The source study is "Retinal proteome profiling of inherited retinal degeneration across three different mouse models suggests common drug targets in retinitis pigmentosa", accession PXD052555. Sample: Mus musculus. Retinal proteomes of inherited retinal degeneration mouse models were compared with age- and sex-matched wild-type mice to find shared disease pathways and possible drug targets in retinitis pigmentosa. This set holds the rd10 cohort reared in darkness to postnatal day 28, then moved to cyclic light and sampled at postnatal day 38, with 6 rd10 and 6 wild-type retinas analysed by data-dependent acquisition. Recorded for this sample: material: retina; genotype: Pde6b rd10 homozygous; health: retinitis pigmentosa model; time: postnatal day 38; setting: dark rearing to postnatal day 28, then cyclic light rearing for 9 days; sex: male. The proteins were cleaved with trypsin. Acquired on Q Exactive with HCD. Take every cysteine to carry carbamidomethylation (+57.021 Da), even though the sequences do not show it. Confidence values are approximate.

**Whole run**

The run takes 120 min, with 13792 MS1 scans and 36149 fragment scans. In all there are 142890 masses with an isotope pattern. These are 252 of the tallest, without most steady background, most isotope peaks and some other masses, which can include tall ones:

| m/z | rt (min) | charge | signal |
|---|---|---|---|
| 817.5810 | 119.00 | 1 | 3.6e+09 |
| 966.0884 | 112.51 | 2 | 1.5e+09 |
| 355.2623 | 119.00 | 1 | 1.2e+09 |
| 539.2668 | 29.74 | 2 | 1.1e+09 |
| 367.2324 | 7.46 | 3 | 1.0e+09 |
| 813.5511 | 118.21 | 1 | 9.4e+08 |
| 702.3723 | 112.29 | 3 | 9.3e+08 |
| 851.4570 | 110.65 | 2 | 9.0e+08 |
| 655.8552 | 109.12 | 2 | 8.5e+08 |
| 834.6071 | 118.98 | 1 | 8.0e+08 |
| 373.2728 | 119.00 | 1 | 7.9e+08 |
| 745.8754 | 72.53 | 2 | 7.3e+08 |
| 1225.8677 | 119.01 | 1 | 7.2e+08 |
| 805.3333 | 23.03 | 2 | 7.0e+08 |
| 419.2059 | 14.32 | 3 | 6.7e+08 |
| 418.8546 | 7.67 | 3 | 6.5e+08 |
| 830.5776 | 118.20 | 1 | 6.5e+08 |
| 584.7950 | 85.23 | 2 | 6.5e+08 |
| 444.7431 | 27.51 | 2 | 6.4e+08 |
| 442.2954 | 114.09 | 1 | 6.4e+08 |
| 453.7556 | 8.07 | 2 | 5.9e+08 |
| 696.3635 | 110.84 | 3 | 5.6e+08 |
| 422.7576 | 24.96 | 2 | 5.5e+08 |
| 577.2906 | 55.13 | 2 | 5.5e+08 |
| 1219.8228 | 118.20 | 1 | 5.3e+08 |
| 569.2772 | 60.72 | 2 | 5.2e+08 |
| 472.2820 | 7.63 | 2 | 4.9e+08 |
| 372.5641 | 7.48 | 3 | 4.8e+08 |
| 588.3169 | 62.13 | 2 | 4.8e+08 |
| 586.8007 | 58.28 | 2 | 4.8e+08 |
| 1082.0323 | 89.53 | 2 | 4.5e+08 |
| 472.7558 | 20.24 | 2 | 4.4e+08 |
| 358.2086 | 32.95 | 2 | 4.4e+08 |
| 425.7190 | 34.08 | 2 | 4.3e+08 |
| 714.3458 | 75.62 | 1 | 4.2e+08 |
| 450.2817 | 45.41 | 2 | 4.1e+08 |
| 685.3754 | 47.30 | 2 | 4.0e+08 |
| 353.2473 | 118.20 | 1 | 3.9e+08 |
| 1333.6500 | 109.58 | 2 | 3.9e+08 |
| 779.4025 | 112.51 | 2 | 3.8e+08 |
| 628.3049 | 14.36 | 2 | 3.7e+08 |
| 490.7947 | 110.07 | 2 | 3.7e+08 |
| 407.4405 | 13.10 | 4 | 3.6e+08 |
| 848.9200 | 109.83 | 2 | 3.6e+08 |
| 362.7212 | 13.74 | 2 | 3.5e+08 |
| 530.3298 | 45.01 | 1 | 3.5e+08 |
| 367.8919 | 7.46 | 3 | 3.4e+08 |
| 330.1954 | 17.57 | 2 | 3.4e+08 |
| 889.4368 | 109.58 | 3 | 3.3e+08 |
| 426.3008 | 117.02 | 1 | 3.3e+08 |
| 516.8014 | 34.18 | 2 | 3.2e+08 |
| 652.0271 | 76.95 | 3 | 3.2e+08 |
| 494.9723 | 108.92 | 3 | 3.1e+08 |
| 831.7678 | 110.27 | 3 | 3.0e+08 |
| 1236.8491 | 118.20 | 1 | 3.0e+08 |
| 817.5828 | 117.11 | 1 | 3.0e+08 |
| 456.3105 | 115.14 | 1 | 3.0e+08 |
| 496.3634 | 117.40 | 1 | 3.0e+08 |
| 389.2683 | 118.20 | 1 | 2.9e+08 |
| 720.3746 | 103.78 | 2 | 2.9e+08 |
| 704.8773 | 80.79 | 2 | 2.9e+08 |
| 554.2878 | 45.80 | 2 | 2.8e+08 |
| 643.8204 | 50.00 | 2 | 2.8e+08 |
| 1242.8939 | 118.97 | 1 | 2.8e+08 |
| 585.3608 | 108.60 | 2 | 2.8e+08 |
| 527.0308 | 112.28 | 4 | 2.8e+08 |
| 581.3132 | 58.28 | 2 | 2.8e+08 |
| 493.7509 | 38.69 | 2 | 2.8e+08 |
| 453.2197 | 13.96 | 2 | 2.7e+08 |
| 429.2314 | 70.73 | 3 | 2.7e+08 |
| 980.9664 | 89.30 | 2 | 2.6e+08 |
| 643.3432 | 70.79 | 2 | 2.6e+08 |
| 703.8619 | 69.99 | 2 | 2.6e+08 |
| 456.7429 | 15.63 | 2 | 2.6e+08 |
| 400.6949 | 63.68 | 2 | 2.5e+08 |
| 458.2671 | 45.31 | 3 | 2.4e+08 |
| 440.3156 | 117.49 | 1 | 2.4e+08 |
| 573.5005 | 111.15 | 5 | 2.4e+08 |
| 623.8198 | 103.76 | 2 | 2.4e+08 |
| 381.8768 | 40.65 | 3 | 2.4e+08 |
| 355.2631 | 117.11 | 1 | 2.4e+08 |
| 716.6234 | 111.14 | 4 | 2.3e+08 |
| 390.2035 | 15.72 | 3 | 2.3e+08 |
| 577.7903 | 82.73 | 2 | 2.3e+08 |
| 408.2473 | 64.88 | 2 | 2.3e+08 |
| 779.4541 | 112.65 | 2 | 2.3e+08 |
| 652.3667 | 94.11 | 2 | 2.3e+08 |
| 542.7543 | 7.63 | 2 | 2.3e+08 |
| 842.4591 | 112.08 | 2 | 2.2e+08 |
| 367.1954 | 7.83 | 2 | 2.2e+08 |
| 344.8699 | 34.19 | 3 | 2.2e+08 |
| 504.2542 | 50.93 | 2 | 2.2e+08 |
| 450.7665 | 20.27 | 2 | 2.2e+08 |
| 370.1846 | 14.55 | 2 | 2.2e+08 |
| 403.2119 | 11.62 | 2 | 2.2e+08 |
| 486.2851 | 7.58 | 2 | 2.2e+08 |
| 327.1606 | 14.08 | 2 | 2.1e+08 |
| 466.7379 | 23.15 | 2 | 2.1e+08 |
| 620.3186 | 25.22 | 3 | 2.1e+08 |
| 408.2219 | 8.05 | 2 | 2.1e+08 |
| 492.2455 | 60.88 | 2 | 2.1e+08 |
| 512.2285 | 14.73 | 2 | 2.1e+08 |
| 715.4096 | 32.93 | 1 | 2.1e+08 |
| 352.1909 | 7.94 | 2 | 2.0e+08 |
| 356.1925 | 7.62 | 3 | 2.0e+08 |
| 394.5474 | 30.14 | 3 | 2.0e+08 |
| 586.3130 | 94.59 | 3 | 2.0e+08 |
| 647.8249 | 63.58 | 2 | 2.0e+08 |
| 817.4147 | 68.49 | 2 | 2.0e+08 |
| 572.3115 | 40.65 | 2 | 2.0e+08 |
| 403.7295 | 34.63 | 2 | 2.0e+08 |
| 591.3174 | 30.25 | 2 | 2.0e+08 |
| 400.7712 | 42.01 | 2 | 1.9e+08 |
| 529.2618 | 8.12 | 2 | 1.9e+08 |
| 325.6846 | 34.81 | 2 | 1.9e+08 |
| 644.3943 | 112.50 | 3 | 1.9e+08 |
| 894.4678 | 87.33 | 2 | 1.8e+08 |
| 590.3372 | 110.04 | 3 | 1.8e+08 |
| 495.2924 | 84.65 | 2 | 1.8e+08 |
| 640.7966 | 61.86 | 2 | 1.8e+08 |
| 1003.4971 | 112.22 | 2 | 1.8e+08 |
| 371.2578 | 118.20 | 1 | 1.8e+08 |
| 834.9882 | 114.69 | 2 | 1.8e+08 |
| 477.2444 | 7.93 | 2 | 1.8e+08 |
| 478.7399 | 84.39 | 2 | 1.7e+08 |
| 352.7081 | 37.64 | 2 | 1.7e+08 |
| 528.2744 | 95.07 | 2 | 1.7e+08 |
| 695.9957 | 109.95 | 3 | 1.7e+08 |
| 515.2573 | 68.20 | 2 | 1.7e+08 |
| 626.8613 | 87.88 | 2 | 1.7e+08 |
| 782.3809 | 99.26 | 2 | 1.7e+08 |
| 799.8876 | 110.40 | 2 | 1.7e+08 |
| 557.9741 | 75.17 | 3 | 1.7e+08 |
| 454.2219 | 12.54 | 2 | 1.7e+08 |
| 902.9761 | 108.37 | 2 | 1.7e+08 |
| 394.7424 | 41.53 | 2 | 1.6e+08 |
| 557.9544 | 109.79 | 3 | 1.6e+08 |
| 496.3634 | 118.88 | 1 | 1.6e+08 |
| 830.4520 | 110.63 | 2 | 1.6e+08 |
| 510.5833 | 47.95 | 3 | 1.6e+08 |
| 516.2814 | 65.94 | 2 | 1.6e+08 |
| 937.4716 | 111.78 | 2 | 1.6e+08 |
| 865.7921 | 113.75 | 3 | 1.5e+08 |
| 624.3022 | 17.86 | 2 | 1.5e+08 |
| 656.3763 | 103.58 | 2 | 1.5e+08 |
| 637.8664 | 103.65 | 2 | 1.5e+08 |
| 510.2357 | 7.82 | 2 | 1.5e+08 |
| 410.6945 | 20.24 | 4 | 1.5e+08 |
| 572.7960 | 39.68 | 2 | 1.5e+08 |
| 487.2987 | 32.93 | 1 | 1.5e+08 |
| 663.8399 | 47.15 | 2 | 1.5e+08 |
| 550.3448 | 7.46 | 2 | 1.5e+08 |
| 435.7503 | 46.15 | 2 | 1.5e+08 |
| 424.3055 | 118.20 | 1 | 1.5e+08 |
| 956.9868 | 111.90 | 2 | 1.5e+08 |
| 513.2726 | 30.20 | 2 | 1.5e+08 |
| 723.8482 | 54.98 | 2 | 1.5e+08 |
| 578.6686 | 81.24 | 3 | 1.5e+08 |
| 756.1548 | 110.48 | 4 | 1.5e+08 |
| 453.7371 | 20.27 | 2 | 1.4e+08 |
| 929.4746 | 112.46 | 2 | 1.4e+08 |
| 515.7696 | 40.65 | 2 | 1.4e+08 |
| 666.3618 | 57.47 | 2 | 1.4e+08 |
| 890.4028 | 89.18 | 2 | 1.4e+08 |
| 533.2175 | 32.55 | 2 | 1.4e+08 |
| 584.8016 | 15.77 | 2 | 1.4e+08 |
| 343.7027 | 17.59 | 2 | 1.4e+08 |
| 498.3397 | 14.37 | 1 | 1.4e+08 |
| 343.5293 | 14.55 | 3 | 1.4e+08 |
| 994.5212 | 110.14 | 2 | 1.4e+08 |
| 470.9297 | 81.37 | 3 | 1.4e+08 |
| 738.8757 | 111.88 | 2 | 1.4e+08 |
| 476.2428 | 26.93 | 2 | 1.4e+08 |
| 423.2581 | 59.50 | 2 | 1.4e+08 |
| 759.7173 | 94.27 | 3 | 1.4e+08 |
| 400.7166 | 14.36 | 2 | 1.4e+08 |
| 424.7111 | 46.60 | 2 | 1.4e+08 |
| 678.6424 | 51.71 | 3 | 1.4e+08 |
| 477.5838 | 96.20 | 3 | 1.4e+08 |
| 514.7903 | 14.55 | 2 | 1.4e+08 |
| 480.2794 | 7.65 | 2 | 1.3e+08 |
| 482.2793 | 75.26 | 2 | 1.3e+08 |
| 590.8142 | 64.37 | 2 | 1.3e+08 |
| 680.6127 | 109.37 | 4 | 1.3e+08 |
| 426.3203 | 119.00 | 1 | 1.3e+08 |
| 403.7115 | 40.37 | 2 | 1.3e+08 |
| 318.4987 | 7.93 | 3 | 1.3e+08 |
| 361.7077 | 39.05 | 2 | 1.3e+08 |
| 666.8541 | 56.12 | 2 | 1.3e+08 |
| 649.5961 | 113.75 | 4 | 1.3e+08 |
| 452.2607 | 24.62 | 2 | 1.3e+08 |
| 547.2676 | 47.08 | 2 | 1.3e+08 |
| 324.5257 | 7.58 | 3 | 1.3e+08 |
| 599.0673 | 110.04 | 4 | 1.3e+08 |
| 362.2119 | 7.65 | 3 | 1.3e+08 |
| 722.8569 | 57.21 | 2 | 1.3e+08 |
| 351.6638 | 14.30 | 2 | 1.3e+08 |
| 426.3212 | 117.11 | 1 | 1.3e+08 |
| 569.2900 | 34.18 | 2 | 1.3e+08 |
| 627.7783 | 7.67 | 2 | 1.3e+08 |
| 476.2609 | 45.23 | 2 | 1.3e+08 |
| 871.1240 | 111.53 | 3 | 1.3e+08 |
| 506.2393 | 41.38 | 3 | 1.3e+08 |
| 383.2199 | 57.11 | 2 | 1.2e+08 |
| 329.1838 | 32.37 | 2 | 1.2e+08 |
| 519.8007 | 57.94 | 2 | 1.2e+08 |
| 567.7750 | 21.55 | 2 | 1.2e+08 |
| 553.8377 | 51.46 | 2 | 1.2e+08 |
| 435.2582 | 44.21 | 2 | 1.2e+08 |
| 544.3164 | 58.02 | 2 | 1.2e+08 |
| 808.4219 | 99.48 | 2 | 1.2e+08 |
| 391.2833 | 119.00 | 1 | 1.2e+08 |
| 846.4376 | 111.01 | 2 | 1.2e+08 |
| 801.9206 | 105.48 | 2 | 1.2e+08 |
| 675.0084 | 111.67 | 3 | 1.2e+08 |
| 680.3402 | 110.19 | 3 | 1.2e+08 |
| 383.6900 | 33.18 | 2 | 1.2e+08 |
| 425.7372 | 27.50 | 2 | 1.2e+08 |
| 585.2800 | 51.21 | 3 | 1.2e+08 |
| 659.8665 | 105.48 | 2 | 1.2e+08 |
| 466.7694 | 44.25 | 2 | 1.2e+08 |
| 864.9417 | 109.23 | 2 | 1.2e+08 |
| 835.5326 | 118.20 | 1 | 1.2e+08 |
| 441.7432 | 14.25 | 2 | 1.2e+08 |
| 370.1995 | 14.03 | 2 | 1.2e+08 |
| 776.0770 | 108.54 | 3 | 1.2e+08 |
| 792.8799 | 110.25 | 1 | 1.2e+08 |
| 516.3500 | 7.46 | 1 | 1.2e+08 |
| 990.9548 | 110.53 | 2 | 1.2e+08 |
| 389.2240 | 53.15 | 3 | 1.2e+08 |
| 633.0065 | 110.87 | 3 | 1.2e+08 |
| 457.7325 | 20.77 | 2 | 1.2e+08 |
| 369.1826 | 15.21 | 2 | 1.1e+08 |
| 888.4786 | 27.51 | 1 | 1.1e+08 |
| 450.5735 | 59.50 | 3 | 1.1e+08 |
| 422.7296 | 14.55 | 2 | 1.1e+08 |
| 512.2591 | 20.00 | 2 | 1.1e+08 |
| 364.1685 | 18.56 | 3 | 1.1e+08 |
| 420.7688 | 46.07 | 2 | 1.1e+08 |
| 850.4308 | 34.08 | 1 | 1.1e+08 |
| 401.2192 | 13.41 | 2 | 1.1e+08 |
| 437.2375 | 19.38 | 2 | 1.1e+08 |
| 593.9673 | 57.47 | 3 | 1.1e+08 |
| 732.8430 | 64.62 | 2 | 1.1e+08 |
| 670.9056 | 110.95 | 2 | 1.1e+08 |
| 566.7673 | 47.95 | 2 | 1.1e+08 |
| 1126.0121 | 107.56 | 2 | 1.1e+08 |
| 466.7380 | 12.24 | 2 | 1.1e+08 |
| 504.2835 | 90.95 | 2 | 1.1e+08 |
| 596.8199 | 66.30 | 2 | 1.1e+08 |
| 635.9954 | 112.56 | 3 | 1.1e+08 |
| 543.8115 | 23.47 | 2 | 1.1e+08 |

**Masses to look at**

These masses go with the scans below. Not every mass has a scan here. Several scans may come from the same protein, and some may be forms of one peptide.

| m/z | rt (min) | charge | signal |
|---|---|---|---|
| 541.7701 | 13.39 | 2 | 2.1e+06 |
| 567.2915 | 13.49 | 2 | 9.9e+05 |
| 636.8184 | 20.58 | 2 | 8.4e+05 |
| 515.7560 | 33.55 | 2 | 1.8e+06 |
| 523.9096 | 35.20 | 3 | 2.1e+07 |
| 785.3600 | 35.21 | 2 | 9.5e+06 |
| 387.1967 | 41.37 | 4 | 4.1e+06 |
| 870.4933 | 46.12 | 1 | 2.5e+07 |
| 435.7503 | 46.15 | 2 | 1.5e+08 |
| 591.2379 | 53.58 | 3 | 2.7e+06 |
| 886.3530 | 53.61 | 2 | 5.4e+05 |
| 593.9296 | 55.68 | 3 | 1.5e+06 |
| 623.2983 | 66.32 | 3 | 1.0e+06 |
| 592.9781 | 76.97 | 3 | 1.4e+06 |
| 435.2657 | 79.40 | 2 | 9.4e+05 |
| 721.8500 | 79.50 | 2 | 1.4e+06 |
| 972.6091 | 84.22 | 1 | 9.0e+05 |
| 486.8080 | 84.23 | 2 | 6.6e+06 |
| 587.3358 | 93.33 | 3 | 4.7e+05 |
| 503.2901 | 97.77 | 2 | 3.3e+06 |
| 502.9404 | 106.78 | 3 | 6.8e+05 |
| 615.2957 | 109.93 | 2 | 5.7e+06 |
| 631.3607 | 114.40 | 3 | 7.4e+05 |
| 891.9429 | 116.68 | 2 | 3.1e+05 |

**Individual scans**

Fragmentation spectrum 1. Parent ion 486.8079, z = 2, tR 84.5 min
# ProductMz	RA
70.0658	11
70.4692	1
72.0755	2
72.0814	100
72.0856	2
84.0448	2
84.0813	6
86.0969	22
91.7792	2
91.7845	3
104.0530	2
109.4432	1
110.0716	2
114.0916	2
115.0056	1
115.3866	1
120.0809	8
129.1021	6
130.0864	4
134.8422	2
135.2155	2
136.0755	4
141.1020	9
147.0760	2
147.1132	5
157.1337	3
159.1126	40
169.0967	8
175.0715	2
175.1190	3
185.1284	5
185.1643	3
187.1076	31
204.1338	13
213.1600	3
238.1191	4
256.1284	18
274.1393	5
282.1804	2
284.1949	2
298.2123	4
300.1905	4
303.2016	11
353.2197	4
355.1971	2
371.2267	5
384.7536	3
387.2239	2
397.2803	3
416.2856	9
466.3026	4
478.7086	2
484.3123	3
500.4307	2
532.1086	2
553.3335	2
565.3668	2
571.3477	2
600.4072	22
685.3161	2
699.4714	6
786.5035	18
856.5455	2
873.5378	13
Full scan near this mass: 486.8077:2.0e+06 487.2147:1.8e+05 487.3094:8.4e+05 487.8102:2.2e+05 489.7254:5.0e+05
Labelled peaks: 147.1132 -> y1; 204.1338 -> y2; 303.2016 -> y3; 416.2856 -> y4; 600.4072 -> y6; 699.4714 -> y7; 786.5035 -> y8; 873.5378 -> y9; 187.1076 -> b2; 274.1393 -> b3; 129.1021 -> y1-H2O; 130.0864 -> y1-NH3; 384.7536 -> y8-H2O²⁺; 169.0967 -> b2-H2O; 256.1284 -> b3-H2O; 355.1971 -> b4-H2O; 159.1126 -> a2; 147.0760 -> internal SS-CO; 157.1337 -> internal LA-CO; 175.0715 -> internal SS; 185.1284 -> internal LA; 185.1643 -> internal VL-CO; 213.1600 -> internal VL; 282.1804 -> internal SVL-H2O; 284.1949 -> internal VLA; 298.2123 -> internal LAL; 300.1905 -> internal SVL; 371.2267 -> internal SVLA; 387.2239 -> internal SSVL; 397.2803 -> internal VLAL; 72.0814 -> immonium V; 84.0813 -> immonium K-NH3; 86.0969 -> immonium L/I
Sequence: VSSVLALVGK
Assignment confidence: high, 99%

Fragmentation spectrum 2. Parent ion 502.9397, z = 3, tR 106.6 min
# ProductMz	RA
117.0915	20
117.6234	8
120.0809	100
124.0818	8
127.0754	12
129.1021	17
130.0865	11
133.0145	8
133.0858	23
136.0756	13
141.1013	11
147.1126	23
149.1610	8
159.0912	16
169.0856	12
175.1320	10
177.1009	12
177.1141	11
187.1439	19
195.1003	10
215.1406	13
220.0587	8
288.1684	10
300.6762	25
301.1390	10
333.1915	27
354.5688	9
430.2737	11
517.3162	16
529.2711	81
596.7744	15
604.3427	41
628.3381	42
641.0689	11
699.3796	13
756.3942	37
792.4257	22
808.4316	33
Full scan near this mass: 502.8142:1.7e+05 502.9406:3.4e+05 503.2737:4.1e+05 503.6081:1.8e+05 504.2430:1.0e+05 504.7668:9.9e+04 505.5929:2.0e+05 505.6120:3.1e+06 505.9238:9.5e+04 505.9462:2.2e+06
Labelled peaks: 147.1126 -> y1; 333.1915 -> y2; 517.3162 -> y4; 604.3427 -> y5; 808.4316 -> y7; 529.2711 -> b5; 628.3381 -> b6; 699.3796 -> b7; 756.3942 -> b8; 129.1021 -> y1-H2O; 130.0865 -> y1-NH3; 120.0809 -> immonium F; 159.0912 -> immonium W
Sequence: SGRIDVAGFSALWK
Assignment confidence: high, 99%

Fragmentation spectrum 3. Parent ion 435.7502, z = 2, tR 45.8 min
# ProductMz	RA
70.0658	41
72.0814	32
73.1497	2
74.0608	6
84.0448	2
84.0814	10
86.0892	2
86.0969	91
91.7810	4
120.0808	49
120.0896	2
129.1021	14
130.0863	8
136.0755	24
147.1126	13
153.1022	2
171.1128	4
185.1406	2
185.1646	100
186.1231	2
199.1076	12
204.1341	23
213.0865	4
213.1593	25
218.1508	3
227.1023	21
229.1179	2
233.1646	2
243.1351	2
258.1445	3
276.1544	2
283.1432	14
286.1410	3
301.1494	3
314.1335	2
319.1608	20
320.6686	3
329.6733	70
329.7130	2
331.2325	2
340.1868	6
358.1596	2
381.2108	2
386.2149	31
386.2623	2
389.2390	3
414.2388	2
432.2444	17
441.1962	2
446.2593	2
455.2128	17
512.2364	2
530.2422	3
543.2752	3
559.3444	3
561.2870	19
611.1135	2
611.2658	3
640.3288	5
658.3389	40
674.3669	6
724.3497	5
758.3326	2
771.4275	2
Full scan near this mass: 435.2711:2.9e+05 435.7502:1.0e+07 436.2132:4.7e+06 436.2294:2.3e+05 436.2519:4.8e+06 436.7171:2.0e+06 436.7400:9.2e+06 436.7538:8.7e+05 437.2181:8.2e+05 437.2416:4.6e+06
Labelled peaks: 147.1126 -> y1; 276.1544 -> y2; 561.2870 -> y5; 658.3389 -> y6; 329.6733 -> y6²⁺; 771.4275 -> y7; 386.2149 -> y7²⁺; 213.1593 -> b2; 129.1021 -> y1-H2O; 130.0863 -> y1-NH3; 258.1445 -> y2-H2O; 543.2752 -> y5-H2O; 640.3288 -> y6-H2O; 320.6686 -> y6-H2O²⁺; 185.1646 -> a2; 286.1410 -> internal PST; 512.2364 -> internal PPSTE; 70.0658 -> immonium P; 72.0814 -> immonium V; 74.0608 -> immonium T; 84.0448 -> immonium E-H2O; 84.0814 -> immonium K-NH3; 86.0969 -> immonium L/I
Sequence: VLPPSTEK
Assignment confidence: high, 98%
Probable second peptide in the scan: TPDIDLAK (2+, m/z 436.74): 199.1076 -> b2; 218.1508 -> y2; 314.1335 -> b3; 331.2325 -> y3; 446.2593 -> y4; 559.3444 -> y5; 674.3669 -> y6

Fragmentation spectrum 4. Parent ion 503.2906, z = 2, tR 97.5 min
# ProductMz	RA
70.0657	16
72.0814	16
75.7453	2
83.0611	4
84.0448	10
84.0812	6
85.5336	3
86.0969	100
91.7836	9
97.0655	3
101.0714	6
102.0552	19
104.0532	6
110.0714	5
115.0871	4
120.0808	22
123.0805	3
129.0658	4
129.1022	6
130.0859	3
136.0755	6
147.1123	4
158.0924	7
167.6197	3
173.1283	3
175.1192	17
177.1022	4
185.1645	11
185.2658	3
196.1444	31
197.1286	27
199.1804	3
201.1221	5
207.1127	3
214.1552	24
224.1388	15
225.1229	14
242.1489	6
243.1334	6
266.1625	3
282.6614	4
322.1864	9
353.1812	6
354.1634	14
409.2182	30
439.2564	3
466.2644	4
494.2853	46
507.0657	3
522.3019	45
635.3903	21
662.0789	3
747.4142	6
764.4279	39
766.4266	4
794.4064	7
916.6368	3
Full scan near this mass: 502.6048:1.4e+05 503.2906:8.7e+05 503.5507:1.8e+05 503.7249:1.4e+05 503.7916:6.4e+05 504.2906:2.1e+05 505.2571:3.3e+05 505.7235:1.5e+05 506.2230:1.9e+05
Labelled peaks: 175.1192 -> y1; 322.1864 -> y2; 409.2182 -> y3; 522.3019 -> y4; 635.3903 -> y5; 764.4279 -> y6; 439.2564 -> y7²⁺; 242.1489 -> b2; 158.0924 -> y1-NH3; 224.1388 -> b2-H2O; 225.1229 -> b2-NH3; 353.1812 -> b3-H2O; 354.1634 -> b3-NH3; 466.2644 -> b4-H2O; 101.0714 -> a1; 214.1552 -> a2; 494.2853 -> p-H2O²⁺; 173.1283 -> internal LS-CO; 201.1221 -> internal LS; 243.1334 -> internal LE; 84.0448 -> immonium E-H2O; 86.0969 -> immonium L/I; 102.0552 -> immonium E; 120.0808 -> immonium F
Sequence: QLEILSFR
Assignment confidence: high, 99%

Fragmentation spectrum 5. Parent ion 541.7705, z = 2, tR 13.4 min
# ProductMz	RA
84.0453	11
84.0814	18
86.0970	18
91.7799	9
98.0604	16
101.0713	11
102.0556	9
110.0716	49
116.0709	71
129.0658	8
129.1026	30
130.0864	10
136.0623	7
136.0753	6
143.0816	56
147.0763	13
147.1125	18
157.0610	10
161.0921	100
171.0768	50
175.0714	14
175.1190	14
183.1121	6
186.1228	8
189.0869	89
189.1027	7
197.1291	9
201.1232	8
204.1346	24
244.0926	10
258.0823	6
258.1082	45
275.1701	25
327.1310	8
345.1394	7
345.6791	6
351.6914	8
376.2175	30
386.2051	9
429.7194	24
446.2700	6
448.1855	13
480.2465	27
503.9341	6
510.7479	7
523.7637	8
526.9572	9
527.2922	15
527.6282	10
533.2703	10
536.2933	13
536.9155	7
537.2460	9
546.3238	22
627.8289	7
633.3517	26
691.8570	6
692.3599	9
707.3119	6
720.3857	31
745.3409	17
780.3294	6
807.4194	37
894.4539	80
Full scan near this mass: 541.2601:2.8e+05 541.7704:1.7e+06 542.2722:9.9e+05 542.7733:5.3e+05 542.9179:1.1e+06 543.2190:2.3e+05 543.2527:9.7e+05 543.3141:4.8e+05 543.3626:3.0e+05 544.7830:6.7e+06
Labelled peaks: 147.1125 -> y1; 204.1346 -> y2; 275.1701 -> y3; 376.2175 -> y4; 546.3238 -> y6; 633.3517 -> y7; 720.3857 -> y8; 807.4194 -> y9; 894.4539 -> y10; 189.0869 -> b2; 707.3119 -> b8; 129.1026 -> y1-H2O; 130.0864 -> y1-NH3; 186.1228 -> y2-H2O; 351.6914 -> y8-H2O²⁺; 171.0768 -> b2-H2O; 258.1082 -> b3-H2O; 345.1394 -> b4-H2O; 161.0921 -> a2; 101.0713 -> internal AG-CO; 129.0658 -> internal AG; 147.0763 -> internal SS-CO; 157.0610 -> internal SS-H2O; 175.0714 -> internal SS; 84.0814 -> immonium K-NH3; 86.0970 -> immonium L/I
Sequence: STSSSSGLTAGK
Assignment confidence: high, 99%

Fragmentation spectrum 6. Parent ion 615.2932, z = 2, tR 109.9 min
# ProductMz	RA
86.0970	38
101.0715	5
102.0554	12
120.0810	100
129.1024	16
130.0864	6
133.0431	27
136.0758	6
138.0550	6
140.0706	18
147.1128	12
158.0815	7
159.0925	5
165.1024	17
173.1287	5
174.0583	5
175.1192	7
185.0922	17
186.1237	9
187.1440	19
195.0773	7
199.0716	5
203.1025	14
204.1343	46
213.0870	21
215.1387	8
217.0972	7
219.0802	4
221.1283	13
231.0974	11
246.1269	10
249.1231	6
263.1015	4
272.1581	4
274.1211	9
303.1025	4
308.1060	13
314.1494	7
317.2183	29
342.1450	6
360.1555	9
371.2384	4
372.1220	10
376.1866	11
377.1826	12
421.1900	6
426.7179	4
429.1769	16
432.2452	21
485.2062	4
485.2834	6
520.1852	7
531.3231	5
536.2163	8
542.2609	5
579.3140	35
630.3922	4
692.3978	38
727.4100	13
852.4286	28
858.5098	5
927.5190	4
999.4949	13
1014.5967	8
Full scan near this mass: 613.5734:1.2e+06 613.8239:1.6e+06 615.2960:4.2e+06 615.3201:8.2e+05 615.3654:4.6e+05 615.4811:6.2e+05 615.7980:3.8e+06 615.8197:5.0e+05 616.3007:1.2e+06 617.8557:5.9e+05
Labelled peaks: 147.1128 -> y1; 204.1343 -> y2; 317.2183 -> y3; 432.2452 -> y4; 579.3140 -> y5; 692.3978 -> y6; 852.4286 -> y7; 426.7179 -> y7²⁺; 999.4949 -> y8; 231.0974 -> b2; 129.1024 -> y1-H2O; 130.0864 -> y1-NH3; 186.1237 -> y2-H2O; 542.2609 -> y9-NH3²⁺; 213.0870 -> b2-H2O; 360.1555 -> b3-H2O; 520.1852 -> b4-H2O; 102.0554 -> a1; 203.1025 -> a2; 221.1283 -> internal TF-CO; 246.1269 -> internal CL-CO; 249.1231 -> internal TF; 263.1015 -> internal FD; 274.1211 -> internal CL; 308.1060 -> internal FC; 376.1866 -> internal LFD; 421.1900 -> internal FCL; 536.2163 -> internal CLFD; 86.0970 -> immonium L/I; 120.0810 -> immonium F; 133.0431 -> immonium C(cam)
Sequence: ETFCLFDIGK
Assignment confidence: fairly high, 90%

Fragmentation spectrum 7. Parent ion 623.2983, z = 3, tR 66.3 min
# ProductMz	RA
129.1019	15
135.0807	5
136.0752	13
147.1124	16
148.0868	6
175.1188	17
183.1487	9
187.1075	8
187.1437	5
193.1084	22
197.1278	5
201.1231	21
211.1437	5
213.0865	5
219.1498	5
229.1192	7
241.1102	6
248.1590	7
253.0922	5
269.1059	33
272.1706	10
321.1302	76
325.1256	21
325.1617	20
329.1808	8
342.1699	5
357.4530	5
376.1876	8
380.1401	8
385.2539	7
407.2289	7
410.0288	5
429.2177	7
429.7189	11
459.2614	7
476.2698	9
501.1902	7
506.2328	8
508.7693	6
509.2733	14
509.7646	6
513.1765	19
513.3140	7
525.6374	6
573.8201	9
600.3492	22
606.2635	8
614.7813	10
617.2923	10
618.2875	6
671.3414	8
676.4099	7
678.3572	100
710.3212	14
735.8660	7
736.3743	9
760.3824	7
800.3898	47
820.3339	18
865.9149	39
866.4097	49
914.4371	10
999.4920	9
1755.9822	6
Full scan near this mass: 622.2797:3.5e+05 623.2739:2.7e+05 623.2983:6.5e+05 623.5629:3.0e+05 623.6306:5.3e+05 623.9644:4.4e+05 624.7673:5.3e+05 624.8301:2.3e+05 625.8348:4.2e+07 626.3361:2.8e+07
Labelled peaks: 175.1188 -> y1; 513.3140 -> y4; 600.3492 -> y5; 508.7693 -> y8²⁺; 678.3572 -> y11²⁺; 735.8660 -> y12²⁺; 800.3898 -> y13²⁺; 865.9149 -> y14²⁺; 269.1059 -> b2; 513.1765 -> b4; 999.4920 -> y8-NH3; 380.1401 -> b3-H2O; 241.1102 -> a2; 617.2923 -> p-H2O³⁺; 736.3743 -> y12²⁺ M+1; 866.4097 -> y14²⁺ M+1
Sequence: HMEDPLEMERSPQLR
Assignment confidence: high, 99%

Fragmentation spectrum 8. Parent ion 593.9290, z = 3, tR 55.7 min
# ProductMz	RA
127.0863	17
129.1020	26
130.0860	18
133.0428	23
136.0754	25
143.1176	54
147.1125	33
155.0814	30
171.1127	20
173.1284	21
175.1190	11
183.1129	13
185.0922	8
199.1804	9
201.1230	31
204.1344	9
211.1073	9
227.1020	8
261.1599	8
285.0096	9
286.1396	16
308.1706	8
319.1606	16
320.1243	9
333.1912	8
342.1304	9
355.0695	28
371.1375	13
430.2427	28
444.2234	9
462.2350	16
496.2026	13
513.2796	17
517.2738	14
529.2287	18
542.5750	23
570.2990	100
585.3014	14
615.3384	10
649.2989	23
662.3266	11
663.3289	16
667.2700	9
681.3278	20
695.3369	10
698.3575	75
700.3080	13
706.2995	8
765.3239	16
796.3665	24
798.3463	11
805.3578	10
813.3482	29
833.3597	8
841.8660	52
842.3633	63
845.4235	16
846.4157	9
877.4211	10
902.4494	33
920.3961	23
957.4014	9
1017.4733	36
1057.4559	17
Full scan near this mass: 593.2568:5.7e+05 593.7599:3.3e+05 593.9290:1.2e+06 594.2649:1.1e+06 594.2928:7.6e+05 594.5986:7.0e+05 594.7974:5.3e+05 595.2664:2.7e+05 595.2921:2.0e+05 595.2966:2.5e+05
Labelled peaks: 147.1125 -> y1; 333.1912 -> y2; 430.2427 -> y3; 517.2738 -> y4; 805.3578 -> y6; 920.3961 -> y7; 1057.4559 -> y8; 529.2287 -> y8²⁺; 700.3080 -> y11²⁺; 813.3482 -> y13²⁺; 542.5750 -> y13³⁺; 841.8660 -> y14²⁺; 155.0814 -> b2; 496.2026 -> b5; 129.1020 -> y1-H2O; 130.0860 -> y1-NH3; 833.3597 -> y14-NH3²⁺; 706.2995 -> b7-NH3; 842.3633 -> b8-H2O; 957.4014 -> b9-H2O; 667.2700 -> b12-NH3²⁺; 127.0863 -> a2; 342.1304 -> internal PED; 133.0428 -> immonium C(cam)
Sequence: PGPEDNLHDQCSPWK
Assignment confidence: high, 99%

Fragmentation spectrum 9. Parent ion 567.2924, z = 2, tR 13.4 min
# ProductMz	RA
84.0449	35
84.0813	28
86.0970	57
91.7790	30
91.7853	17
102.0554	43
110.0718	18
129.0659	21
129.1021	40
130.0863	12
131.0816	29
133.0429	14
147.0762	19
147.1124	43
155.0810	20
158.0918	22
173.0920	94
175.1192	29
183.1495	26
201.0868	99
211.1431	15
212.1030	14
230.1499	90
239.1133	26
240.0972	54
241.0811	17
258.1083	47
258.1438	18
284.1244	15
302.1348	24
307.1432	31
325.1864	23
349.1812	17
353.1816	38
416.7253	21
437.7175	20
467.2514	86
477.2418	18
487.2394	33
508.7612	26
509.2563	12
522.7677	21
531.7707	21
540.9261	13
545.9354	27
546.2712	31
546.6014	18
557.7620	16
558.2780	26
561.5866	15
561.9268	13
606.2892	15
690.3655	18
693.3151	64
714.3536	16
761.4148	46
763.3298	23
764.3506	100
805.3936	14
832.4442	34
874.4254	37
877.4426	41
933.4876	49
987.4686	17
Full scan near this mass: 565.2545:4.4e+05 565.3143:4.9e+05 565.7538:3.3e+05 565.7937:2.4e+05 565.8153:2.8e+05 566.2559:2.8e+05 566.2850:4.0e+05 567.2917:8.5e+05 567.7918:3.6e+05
Labelled peaks: 147.1124 -> y1; 307.1432 -> y2; 690.3655 -> y5; 761.4148 -> y6; 832.4442 -> y7; 416.7253 -> y7²⁺; 933.4876 -> y8; 467.2514 -> y8²⁺; 531.7707 -> y9²⁺; 201.0868 -> b2; 302.1348 -> b3; 714.3536 -> b7; 987.4686 -> b9; 129.1021 -> y1-H2O; 130.0863 -> y1-NH3; 522.7677 -> y9-H2O²⁺; 284.1244 -> b3-H2O; 173.0920 -> a2; 558.2780 -> p-H2O²⁺; 84.0449 -> immonium E-H2O; 84.0813 -> immonium K-NH3; 86.0970 -> immonium L/I; 102.0554 -> immonium E; 133.0429 -> immonium C(cam)
Sequence: AETAANRICK
Assignment confidence: high, 99%
Probable second peptide in the scan: EQIASEQSSR (2+, m/z 567.77): 175.1192 -> y1; 258.1083 -> b2; 349.1812 -> y3; 477.2418 -> y4; 693.3151 -> y6; 764.3506 -> y7; 877.4426 -> y8

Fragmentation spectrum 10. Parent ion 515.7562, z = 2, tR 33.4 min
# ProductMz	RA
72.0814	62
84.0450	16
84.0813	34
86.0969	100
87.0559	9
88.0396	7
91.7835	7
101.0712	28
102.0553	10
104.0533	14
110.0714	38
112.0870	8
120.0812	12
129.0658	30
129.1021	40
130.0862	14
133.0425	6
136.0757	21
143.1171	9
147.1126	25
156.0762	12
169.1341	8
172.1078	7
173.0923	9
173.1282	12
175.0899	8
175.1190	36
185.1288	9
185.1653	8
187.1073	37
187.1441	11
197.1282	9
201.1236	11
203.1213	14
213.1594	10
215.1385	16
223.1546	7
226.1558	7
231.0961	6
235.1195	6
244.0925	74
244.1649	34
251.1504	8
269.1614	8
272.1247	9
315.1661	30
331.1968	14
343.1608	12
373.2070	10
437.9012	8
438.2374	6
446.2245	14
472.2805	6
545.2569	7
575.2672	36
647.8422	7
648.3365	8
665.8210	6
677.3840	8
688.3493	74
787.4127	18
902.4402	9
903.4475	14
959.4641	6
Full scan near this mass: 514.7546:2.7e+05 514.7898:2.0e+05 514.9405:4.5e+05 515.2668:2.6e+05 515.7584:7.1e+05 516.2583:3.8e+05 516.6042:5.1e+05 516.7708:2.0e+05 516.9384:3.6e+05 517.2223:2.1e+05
Labelled peaks: 147.1126 -> y1; 244.1649 -> y2; 331.1968 -> y3; 446.2245 -> y4; 575.2672 -> y5; 688.3493 -> y6; 787.4127 -> y7; 902.4402 -> y8; 959.4641 -> y9; 129.0658 -> b2; 244.0925 -> b3; 343.1608 -> b4; 129.1021 -> y1-H2O; 130.0862 -> y1-NH3; 226.1558 -> y2-H2O; 438.2374 -> b5-H2O; 101.0712 -> a2; 315.1661 -> a4; 185.1653 -> internal VL-CO; 213.1594 -> internal VL; 272.1247 -> internal GDV; 72.0814 -> immonium V; 84.0450 -> immonium E-H2O; 84.0813 -> immonium K-NH3; 86.0969 -> immonium L/I; 88.0396 -> immonium D; 102.0553 -> immonium E
Sequence: AGDVLEDSPK
Assignment confidence: high, 99%

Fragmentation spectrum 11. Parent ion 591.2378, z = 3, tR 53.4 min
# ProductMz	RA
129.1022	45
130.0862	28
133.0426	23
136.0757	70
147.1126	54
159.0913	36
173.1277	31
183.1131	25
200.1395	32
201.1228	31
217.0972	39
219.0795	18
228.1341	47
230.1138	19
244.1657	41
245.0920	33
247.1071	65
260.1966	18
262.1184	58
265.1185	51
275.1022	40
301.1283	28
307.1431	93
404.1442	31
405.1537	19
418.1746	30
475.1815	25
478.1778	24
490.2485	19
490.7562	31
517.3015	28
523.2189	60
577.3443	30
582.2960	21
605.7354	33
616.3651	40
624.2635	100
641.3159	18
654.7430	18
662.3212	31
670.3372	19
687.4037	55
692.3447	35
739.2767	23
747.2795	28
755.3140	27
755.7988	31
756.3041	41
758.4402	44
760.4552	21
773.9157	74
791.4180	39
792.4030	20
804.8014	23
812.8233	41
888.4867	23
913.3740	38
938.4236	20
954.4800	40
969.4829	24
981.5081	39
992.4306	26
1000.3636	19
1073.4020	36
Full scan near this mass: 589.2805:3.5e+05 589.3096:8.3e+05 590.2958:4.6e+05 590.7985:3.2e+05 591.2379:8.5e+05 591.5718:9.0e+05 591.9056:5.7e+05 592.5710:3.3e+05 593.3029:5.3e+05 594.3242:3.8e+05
Labelled peaks: 147.1126 -> y1; 307.1431 -> y2; 523.2189 -> y4; 624.2635 -> y5; 755.3140 -> y6; 913.3740 -> y8; 1073.4020 -> y9; 605.7354 -> y10²⁺; 755.7988 -> y12²⁺; 812.8233 -> y13²⁺; 262.1184 -> b2; 129.1022 -> y1-H2O; 130.0862 -> y1-NH3; 418.1746 -> y3-H2O; 747.2795 -> y12-NH3²⁺; 245.0920 -> b2-NH3; 1000.3636 -> b8-NH3; 133.0426 -> immonium C(cam); 159.0913 -> immonium W; 756.3041 -> y12²⁺ M+1
Sequence: FNWNHCGTMTSECK
Assignment confidence: high, 99%
Probable second peptide in the scan: GAVYVSEELSK (2+, m/z 591.31): 228.1341 -> b3; 692.3447 -> y6; 791.4180 -> y7; 954.4800 -> y8

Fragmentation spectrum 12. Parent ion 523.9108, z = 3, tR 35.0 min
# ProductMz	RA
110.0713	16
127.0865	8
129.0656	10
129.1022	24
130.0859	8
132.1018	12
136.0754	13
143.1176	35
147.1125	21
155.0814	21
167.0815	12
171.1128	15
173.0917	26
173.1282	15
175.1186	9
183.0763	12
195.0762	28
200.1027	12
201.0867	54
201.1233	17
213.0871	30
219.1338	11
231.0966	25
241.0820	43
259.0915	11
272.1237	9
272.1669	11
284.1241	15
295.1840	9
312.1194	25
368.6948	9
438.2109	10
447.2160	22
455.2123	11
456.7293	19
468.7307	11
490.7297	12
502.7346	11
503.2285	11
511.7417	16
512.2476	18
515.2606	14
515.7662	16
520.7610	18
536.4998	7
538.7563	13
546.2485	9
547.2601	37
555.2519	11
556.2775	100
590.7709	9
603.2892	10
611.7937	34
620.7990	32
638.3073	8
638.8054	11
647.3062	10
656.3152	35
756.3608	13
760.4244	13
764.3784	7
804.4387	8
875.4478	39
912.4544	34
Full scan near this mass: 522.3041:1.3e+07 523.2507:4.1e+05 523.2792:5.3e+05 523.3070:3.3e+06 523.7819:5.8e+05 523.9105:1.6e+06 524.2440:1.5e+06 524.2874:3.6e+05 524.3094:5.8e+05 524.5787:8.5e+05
Labelled peaks: 132.1018 -> y1; 219.1338 -> y2; 756.3608 -> y6; 912.4544 -> y8; 456.7293 -> y8²⁺; 520.7610 -> y9²⁺; 556.2775 -> y10²⁺; 620.7990 -> y11²⁺; 656.3152 -> y12²⁺; 259.0915 -> b2; 201.1233 -> y2-H2O; 512.2476 -> y9-NH3²⁺; 611.7937 -> y11-H2O²⁺; 647.3062 -> y12-H2O²⁺; 241.0820 -> b2-H2O; 312.1194 -> b3-H2O; 231.0966 -> a2; 272.1237 -> internal AEA; 110.0713 -> immonium H
Sequence: EEAEAQGVRDHESL
Assignment confidence: high, 99%

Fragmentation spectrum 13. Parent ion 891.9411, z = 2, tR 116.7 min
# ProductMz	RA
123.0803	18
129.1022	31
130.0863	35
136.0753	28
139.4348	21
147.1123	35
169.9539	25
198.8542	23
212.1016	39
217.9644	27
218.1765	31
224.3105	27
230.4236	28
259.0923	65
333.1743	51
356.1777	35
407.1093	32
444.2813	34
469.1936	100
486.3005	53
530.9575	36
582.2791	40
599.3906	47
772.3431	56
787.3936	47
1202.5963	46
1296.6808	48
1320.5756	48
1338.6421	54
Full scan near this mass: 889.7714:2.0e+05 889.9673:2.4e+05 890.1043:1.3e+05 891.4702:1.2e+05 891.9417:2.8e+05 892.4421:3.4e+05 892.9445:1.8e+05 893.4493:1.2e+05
Labelled peaks: nothing assigned
Sequence: not identified

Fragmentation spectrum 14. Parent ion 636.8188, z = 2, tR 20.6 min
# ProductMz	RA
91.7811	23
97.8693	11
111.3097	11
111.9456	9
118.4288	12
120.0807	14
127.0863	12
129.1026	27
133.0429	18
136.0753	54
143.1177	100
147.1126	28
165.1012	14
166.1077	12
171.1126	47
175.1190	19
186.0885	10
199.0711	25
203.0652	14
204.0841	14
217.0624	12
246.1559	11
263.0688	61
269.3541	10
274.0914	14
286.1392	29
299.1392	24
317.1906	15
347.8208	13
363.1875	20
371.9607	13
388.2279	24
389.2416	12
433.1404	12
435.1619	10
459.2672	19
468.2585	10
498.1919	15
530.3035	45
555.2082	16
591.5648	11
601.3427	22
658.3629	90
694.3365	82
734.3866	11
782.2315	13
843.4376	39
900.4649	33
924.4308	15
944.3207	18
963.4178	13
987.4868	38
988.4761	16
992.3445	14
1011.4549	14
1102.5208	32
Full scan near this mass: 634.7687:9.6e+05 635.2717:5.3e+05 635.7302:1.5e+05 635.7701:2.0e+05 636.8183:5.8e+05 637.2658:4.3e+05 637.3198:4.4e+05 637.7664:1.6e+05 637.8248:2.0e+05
Labelled peaks: 175.1190 -> y1; 246.1559 -> y2; 317.1906 -> y3; 388.2279 -> y4; 459.2672 -> y5; 530.3035 -> y6; 601.3427 -> y7; 658.3629 -> y8; 843.4376 -> y10; 900.4649 -> y11; 987.4868 -> y12; 1102.5208 -> y13; 171.1126 -> b2; 286.1392 -> b3; 143.1177 -> a2; 186.0885 -> internal GQ; 203.0652 -> internal DS
Sequence: AVDSGGQGAAAAAAR
Assignment confidence: high, 99%
Probable second peptide in the scan: M(ox)DSTEPAYSEK (2+, m/z 637.26): 147.1126 -> y1; 263.0688 -> b2; 363.1875 -> y3; 694.3365 -> y6; 924.4308 -> y8; 1011.4549 -> y9

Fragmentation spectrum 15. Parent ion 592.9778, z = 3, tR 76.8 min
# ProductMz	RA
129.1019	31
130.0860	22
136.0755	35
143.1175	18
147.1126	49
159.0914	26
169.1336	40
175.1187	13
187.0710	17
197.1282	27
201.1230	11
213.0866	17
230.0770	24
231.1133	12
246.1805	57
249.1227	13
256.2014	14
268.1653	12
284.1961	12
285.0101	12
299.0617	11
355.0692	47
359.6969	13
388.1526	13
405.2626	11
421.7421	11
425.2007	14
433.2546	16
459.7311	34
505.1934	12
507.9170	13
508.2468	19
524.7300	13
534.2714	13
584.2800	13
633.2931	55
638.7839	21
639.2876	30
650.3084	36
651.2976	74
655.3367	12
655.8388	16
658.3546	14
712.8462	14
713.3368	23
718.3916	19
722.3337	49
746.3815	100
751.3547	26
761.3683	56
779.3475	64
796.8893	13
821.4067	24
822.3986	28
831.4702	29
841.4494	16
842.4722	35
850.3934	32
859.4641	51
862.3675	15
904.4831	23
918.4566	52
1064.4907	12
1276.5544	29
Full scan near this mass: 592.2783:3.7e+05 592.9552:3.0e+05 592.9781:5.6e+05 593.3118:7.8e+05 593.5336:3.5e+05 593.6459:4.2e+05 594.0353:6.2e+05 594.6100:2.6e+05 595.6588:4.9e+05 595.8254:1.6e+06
Labelled peaks: 147.1126 -> y1; 425.2007 -> y3; 651.2976 -> y5; 722.3337 -> y6; 821.4067 -> y7; 918.4566 -> y8; 459.7311 -> y8²⁺; 633.2931 -> b5; 746.3815 -> b6; 859.4641 -> b7; 129.1019 -> y1-H2O; 130.0860 -> y1-NH3; 841.4494 -> b7-H2O; 718.3916 -> a6; 831.4702 -> a7; 268.1653 -> internal PVA; 505.1934 -> internal PEYD; 136.0755 -> immonium Y
Sequence: FAREEIIPVAPEYDK
Assignment confidence: high, 99%

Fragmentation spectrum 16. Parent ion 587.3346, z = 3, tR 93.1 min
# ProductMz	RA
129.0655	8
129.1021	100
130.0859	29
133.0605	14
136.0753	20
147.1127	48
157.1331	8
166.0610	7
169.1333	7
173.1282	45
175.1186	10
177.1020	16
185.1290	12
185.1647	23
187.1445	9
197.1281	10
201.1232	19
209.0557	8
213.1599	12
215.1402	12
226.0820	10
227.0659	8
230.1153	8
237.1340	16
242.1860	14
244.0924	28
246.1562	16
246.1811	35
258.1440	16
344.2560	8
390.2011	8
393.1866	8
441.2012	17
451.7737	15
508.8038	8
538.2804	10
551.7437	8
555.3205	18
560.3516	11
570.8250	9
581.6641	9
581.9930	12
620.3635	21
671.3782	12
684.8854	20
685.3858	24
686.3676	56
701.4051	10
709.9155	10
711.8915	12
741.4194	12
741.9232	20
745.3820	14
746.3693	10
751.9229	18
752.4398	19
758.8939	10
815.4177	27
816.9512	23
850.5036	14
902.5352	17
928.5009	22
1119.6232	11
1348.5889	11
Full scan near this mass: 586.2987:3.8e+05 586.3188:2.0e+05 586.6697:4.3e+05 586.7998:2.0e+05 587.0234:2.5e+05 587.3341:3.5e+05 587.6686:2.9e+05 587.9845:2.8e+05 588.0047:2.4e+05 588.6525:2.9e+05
Labelled peaks: 147.1127 -> y1; 560.3516 -> y5; 902.5352 -> y8; 451.7737 -> y8²⁺; 701.4051 -> y13²⁺; 751.9229 -> y14²⁺; 258.1440 -> b2; 129.1021 -> y1-H2O; 130.0859 -> y1-NH3; 242.1860 -> y2-H2O; 581.6641 -> p-NH3³⁺; 581.9930 -> p-NH3³⁺ M+1
Sequence: KETSADILTQIGRSLK
Assignment confidence: fairly high, 90%

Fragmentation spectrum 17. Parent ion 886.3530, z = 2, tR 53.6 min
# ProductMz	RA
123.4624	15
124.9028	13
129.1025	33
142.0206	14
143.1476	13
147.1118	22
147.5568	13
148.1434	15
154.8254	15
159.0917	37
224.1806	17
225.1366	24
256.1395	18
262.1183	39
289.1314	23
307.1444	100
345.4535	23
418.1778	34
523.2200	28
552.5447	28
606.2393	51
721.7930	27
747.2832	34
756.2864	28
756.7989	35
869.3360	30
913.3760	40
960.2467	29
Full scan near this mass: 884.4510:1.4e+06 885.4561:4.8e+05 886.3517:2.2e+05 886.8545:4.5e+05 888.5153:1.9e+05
The same neutral mass as scan 11, in a different charge state and at about the same time. The peaks in common include scan 11's b2, y1, y2, y4 and y8.
Labelled peaks: 147.1118 -> y1; 307.1444 -> y2; 523.2200 -> y4; 913.3760 -> y8; 262.1183 -> b2; 129.1025 -> y1-H2O; 289.1314 -> y2-H2O; 418.1778 -> y3-H2O; 747.2832 -> y12-NH3²⁺; 159.0917 -> immonium W
Sequence: FNWNHCGTMTSECK
Assignment confidence: fairly high, 90%

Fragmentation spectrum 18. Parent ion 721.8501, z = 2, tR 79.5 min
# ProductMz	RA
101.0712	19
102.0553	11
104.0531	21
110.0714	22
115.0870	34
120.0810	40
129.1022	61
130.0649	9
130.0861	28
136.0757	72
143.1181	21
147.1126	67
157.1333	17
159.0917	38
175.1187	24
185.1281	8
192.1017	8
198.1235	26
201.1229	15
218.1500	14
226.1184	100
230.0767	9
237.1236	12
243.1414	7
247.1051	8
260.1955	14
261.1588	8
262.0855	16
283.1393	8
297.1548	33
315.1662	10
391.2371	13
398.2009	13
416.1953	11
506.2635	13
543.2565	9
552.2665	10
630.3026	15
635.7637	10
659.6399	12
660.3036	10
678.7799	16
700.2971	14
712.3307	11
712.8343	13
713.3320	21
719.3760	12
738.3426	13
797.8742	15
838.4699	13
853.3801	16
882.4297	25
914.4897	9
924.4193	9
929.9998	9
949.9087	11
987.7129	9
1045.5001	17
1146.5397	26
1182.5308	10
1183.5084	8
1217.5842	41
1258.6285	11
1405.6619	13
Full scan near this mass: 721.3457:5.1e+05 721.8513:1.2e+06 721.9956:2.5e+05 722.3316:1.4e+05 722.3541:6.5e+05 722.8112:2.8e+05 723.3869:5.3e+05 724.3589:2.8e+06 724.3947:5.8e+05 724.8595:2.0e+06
Labelled peaks: 147.1126 -> y1; 260.1955 -> y2; 391.2371 -> y3; 506.2635 -> y4; 719.3760 -> y6; 882.4297 -> y7; 1045.5001 -> y8; 1146.5397 -> y9; 1217.5842 -> y10; 226.1184 -> b2; 297.1548 -> b3; 398.2009 -> b4; 1183.5084 -> b10; 129.1022 -> y1-H2O; 130.0861 -> y1-NH3; 543.2565 -> b5-H2O; 198.1235 -> a2; 713.3320 -> p-NH3²⁺; 101.0712 -> immonium Q; 104.0531 -> immonium M; 136.0757 -> immonium Y
Sequence: PQATYYNVDMLK
Assignment confidence: high, 99%

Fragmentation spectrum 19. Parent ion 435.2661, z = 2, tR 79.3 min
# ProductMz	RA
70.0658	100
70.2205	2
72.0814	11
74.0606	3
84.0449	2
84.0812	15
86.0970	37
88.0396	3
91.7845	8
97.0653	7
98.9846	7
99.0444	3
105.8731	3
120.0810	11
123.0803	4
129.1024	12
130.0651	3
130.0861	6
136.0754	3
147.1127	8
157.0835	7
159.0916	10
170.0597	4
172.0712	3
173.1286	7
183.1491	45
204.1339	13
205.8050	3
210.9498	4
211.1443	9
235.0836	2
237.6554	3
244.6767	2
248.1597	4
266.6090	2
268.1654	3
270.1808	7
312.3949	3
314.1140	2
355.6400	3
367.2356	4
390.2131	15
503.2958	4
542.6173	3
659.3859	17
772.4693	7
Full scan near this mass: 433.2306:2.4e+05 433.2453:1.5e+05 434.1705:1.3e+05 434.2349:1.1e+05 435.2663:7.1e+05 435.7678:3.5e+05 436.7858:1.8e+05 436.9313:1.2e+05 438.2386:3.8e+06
Labelled peaks: 147.1127 -> y1; 204.1339 -> y2; 390.2131 -> y3; 503.2958 -> y4; 659.3859 -> y6; 772.4693 -> y7; 211.1443 -> b2; 268.1654 -> b3; 367.2356 -> b4; 129.1024 -> y1-H2O; 130.0861 -> y1-NH3; 183.1491 -> a2; 270.1808 -> internal LGV; 70.0658 -> immonium P; 72.0814 -> immonium V; 84.0812 -> immonium K-NH3; 86.0970 -> immonium L/I; 159.0916 -> immonium W
Sequence: PLGVIWGK
Assignment confidence: high, 99%

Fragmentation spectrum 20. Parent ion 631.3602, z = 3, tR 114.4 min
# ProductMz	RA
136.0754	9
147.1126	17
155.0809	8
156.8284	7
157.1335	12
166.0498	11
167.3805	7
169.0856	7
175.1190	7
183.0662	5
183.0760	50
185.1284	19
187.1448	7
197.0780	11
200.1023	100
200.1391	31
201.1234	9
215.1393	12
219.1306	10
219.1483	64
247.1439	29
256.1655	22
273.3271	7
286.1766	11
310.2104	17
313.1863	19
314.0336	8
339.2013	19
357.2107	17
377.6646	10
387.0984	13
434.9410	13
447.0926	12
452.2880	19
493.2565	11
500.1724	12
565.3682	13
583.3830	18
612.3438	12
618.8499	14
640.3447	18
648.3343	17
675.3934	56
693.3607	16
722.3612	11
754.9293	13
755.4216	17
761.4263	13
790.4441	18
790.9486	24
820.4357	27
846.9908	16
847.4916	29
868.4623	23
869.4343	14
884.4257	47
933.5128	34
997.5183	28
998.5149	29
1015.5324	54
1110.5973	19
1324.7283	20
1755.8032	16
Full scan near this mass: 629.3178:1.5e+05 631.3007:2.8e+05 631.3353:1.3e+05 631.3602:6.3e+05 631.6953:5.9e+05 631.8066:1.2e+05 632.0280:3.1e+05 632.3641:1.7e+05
Labelled peaks: 147.1126 -> y1; 884.4257 -> y7; 997.5183 -> y8; 1110.5973 -> y9; 612.3438 -> y10²⁺; 1324.7283 -> y11; 754.9293 -> y13²⁺; 790.4441 -> y14²⁺; 846.9908 -> y15²⁺; 200.1023 -> b2; 313.1863 -> b3; 820.4357 -> y7-CH4SO; 933.5128 -> y8-CH4SO; 183.0760 -> b2-NH3; 256.1655 -> internal LAA; 286.1766 -> internal AIT; 357.2107 -> internal AAIT; 790.9486 -> y14²⁺ M+1; 847.4916 -> y15²⁺ M+1; 998.5149 -> y8 M+1
Sequence: AQLAAITLIIGTFERM(ox)K
Assignment confidence: high, 99%

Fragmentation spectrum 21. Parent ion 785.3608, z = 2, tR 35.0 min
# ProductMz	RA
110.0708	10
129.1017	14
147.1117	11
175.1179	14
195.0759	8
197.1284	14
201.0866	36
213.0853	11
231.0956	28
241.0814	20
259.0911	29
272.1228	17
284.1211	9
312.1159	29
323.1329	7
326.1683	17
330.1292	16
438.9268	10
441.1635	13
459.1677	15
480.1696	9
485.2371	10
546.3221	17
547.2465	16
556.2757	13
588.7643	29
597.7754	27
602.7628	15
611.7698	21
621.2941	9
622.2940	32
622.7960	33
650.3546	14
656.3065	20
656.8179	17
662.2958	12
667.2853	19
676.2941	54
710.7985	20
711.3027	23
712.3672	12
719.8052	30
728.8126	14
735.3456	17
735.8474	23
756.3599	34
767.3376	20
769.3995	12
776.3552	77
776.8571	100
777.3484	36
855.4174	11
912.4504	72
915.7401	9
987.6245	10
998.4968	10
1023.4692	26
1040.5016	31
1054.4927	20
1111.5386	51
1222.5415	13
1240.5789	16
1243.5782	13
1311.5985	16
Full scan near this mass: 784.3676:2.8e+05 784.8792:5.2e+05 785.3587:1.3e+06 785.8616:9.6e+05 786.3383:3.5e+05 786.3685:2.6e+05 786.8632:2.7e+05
The same neutral mass as scan 12, in a different charge state and at about the same time. Recurring here: that scan's b2, y6, y8, y10²⁺ and y12²⁺.
Labelled peaks: 485.2371 -> y4; 756.3599 -> y6; 855.4174 -> y7; 912.4504 -> y8; 1040.5016 -> y9; 1111.5386 -> y10; 556.2757 -> y10²⁺; 1240.5789 -> y11; 1311.5985 -> y12; 656.3065 -> y12²⁺; 259.0911 -> b2; 330.1292 -> b3; 459.1677 -> b4; 1222.5415 -> b11; 611.7698 -> b11²⁺; 676.2941 -> b12²⁺; 719.8052 -> b13²⁺; 1023.4692 -> y9-NH3; 241.0814 -> b2-H2O; 312.1159 -> b3-H2O; 441.1635 -> b4-H2O; 602.7628 -> b11-H2O²⁺; 667.2853 -> b12-H2O²⁺; 710.7985 -> b13-H2O²⁺; 711.3027 -> b13-NH3²⁺; 231.0956 -> a2; 776.3552 -> p-H2O²⁺; 201.0866 -> internal EA; 272.1228 -> internal AEA; 110.0708 -> immonium H; 776.8571 -> p-H2O²⁺ M+1
Sequence: EEAEAQGVRDHESL
Assignment confidence: high, 99%

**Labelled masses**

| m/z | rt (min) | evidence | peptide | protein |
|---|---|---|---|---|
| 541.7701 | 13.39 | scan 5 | STSSSSGLTAGK | Immt |
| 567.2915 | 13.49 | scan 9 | AETAANRICK | Actn4 (or a close relative) |
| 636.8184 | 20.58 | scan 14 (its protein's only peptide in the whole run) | AVDSGGQGAAAAAAR | Mindy2 (rests on one peptide) |
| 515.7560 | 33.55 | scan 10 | AGDVLEDSPK | Hdgf |
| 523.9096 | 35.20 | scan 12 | EEAEAQGVRDHESL | Hdgf |
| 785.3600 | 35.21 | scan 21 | EEAEAQGVRDHESL | Hdgf |
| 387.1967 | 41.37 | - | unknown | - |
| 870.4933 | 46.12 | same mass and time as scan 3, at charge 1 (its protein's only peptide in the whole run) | VLPPSTEK | Kiaa1671 (rests on one peptide) |
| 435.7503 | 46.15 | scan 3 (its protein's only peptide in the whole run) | VLPPSTEK | Kiaa1671 (rests on one peptide) |
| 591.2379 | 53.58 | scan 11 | FNWNHCGTMTSECK | Folr1 |
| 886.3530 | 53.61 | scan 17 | FNWNHCGTMTSECK | Folr1 |
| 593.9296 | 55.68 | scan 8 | PGPEDNLHDQCSPWK | Folr1 |
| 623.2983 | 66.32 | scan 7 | HMEDPLEMERSPQLR | Cygb |
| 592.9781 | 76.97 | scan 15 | FAREEIIPVAPEYDK | Acadm |
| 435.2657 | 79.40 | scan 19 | PLGVIWGK | Ublcp1 |
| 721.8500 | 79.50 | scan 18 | PQATYYNVDMLK | Sgip1 |
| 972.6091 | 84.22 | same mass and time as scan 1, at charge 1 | VSSVLALVGK | Cygb |
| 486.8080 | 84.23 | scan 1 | VSSVLALVGK | Cygb |
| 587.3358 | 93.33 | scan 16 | KETSADILTQIGRSLK | Tmem109 |
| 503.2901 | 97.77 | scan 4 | QLEILSFR | Impg1 |
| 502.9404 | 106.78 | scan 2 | SGRIDVAGFSALWK | Pef1 |
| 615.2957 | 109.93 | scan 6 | ETFCLFDIGK | Impg1 |
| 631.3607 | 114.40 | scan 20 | AQLAAITLIIGTFERM(ox)K | Vps35 |
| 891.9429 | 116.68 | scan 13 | unknown | - |

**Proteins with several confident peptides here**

- Scans 1 and 7: 2 peptides of Cytoglobin (Cygb, Q9CX80). These scans cover residues 65-79 and 102-111 of its 190 residues.
- Scans 4 and 6: 2 peptides of Interphotoreceptor matrix proteoglycan 1 (Impg1, Q8R1W8). These scans cover residues 132-141 and 626-633 of its 798 residues.
- Scans 8, 11 and 17: 2 peptides of Folate receptor alpha (Folr1, P35846). These scans cover residues 45-59 and 82-95 of its 255 residues.
- Scans 10, 12 and 21: 2 peptides of Hepatoma-derived growth factor (Hdgf, P51859). These scans cover residues 158-167 and 224-237 of its 237 residues.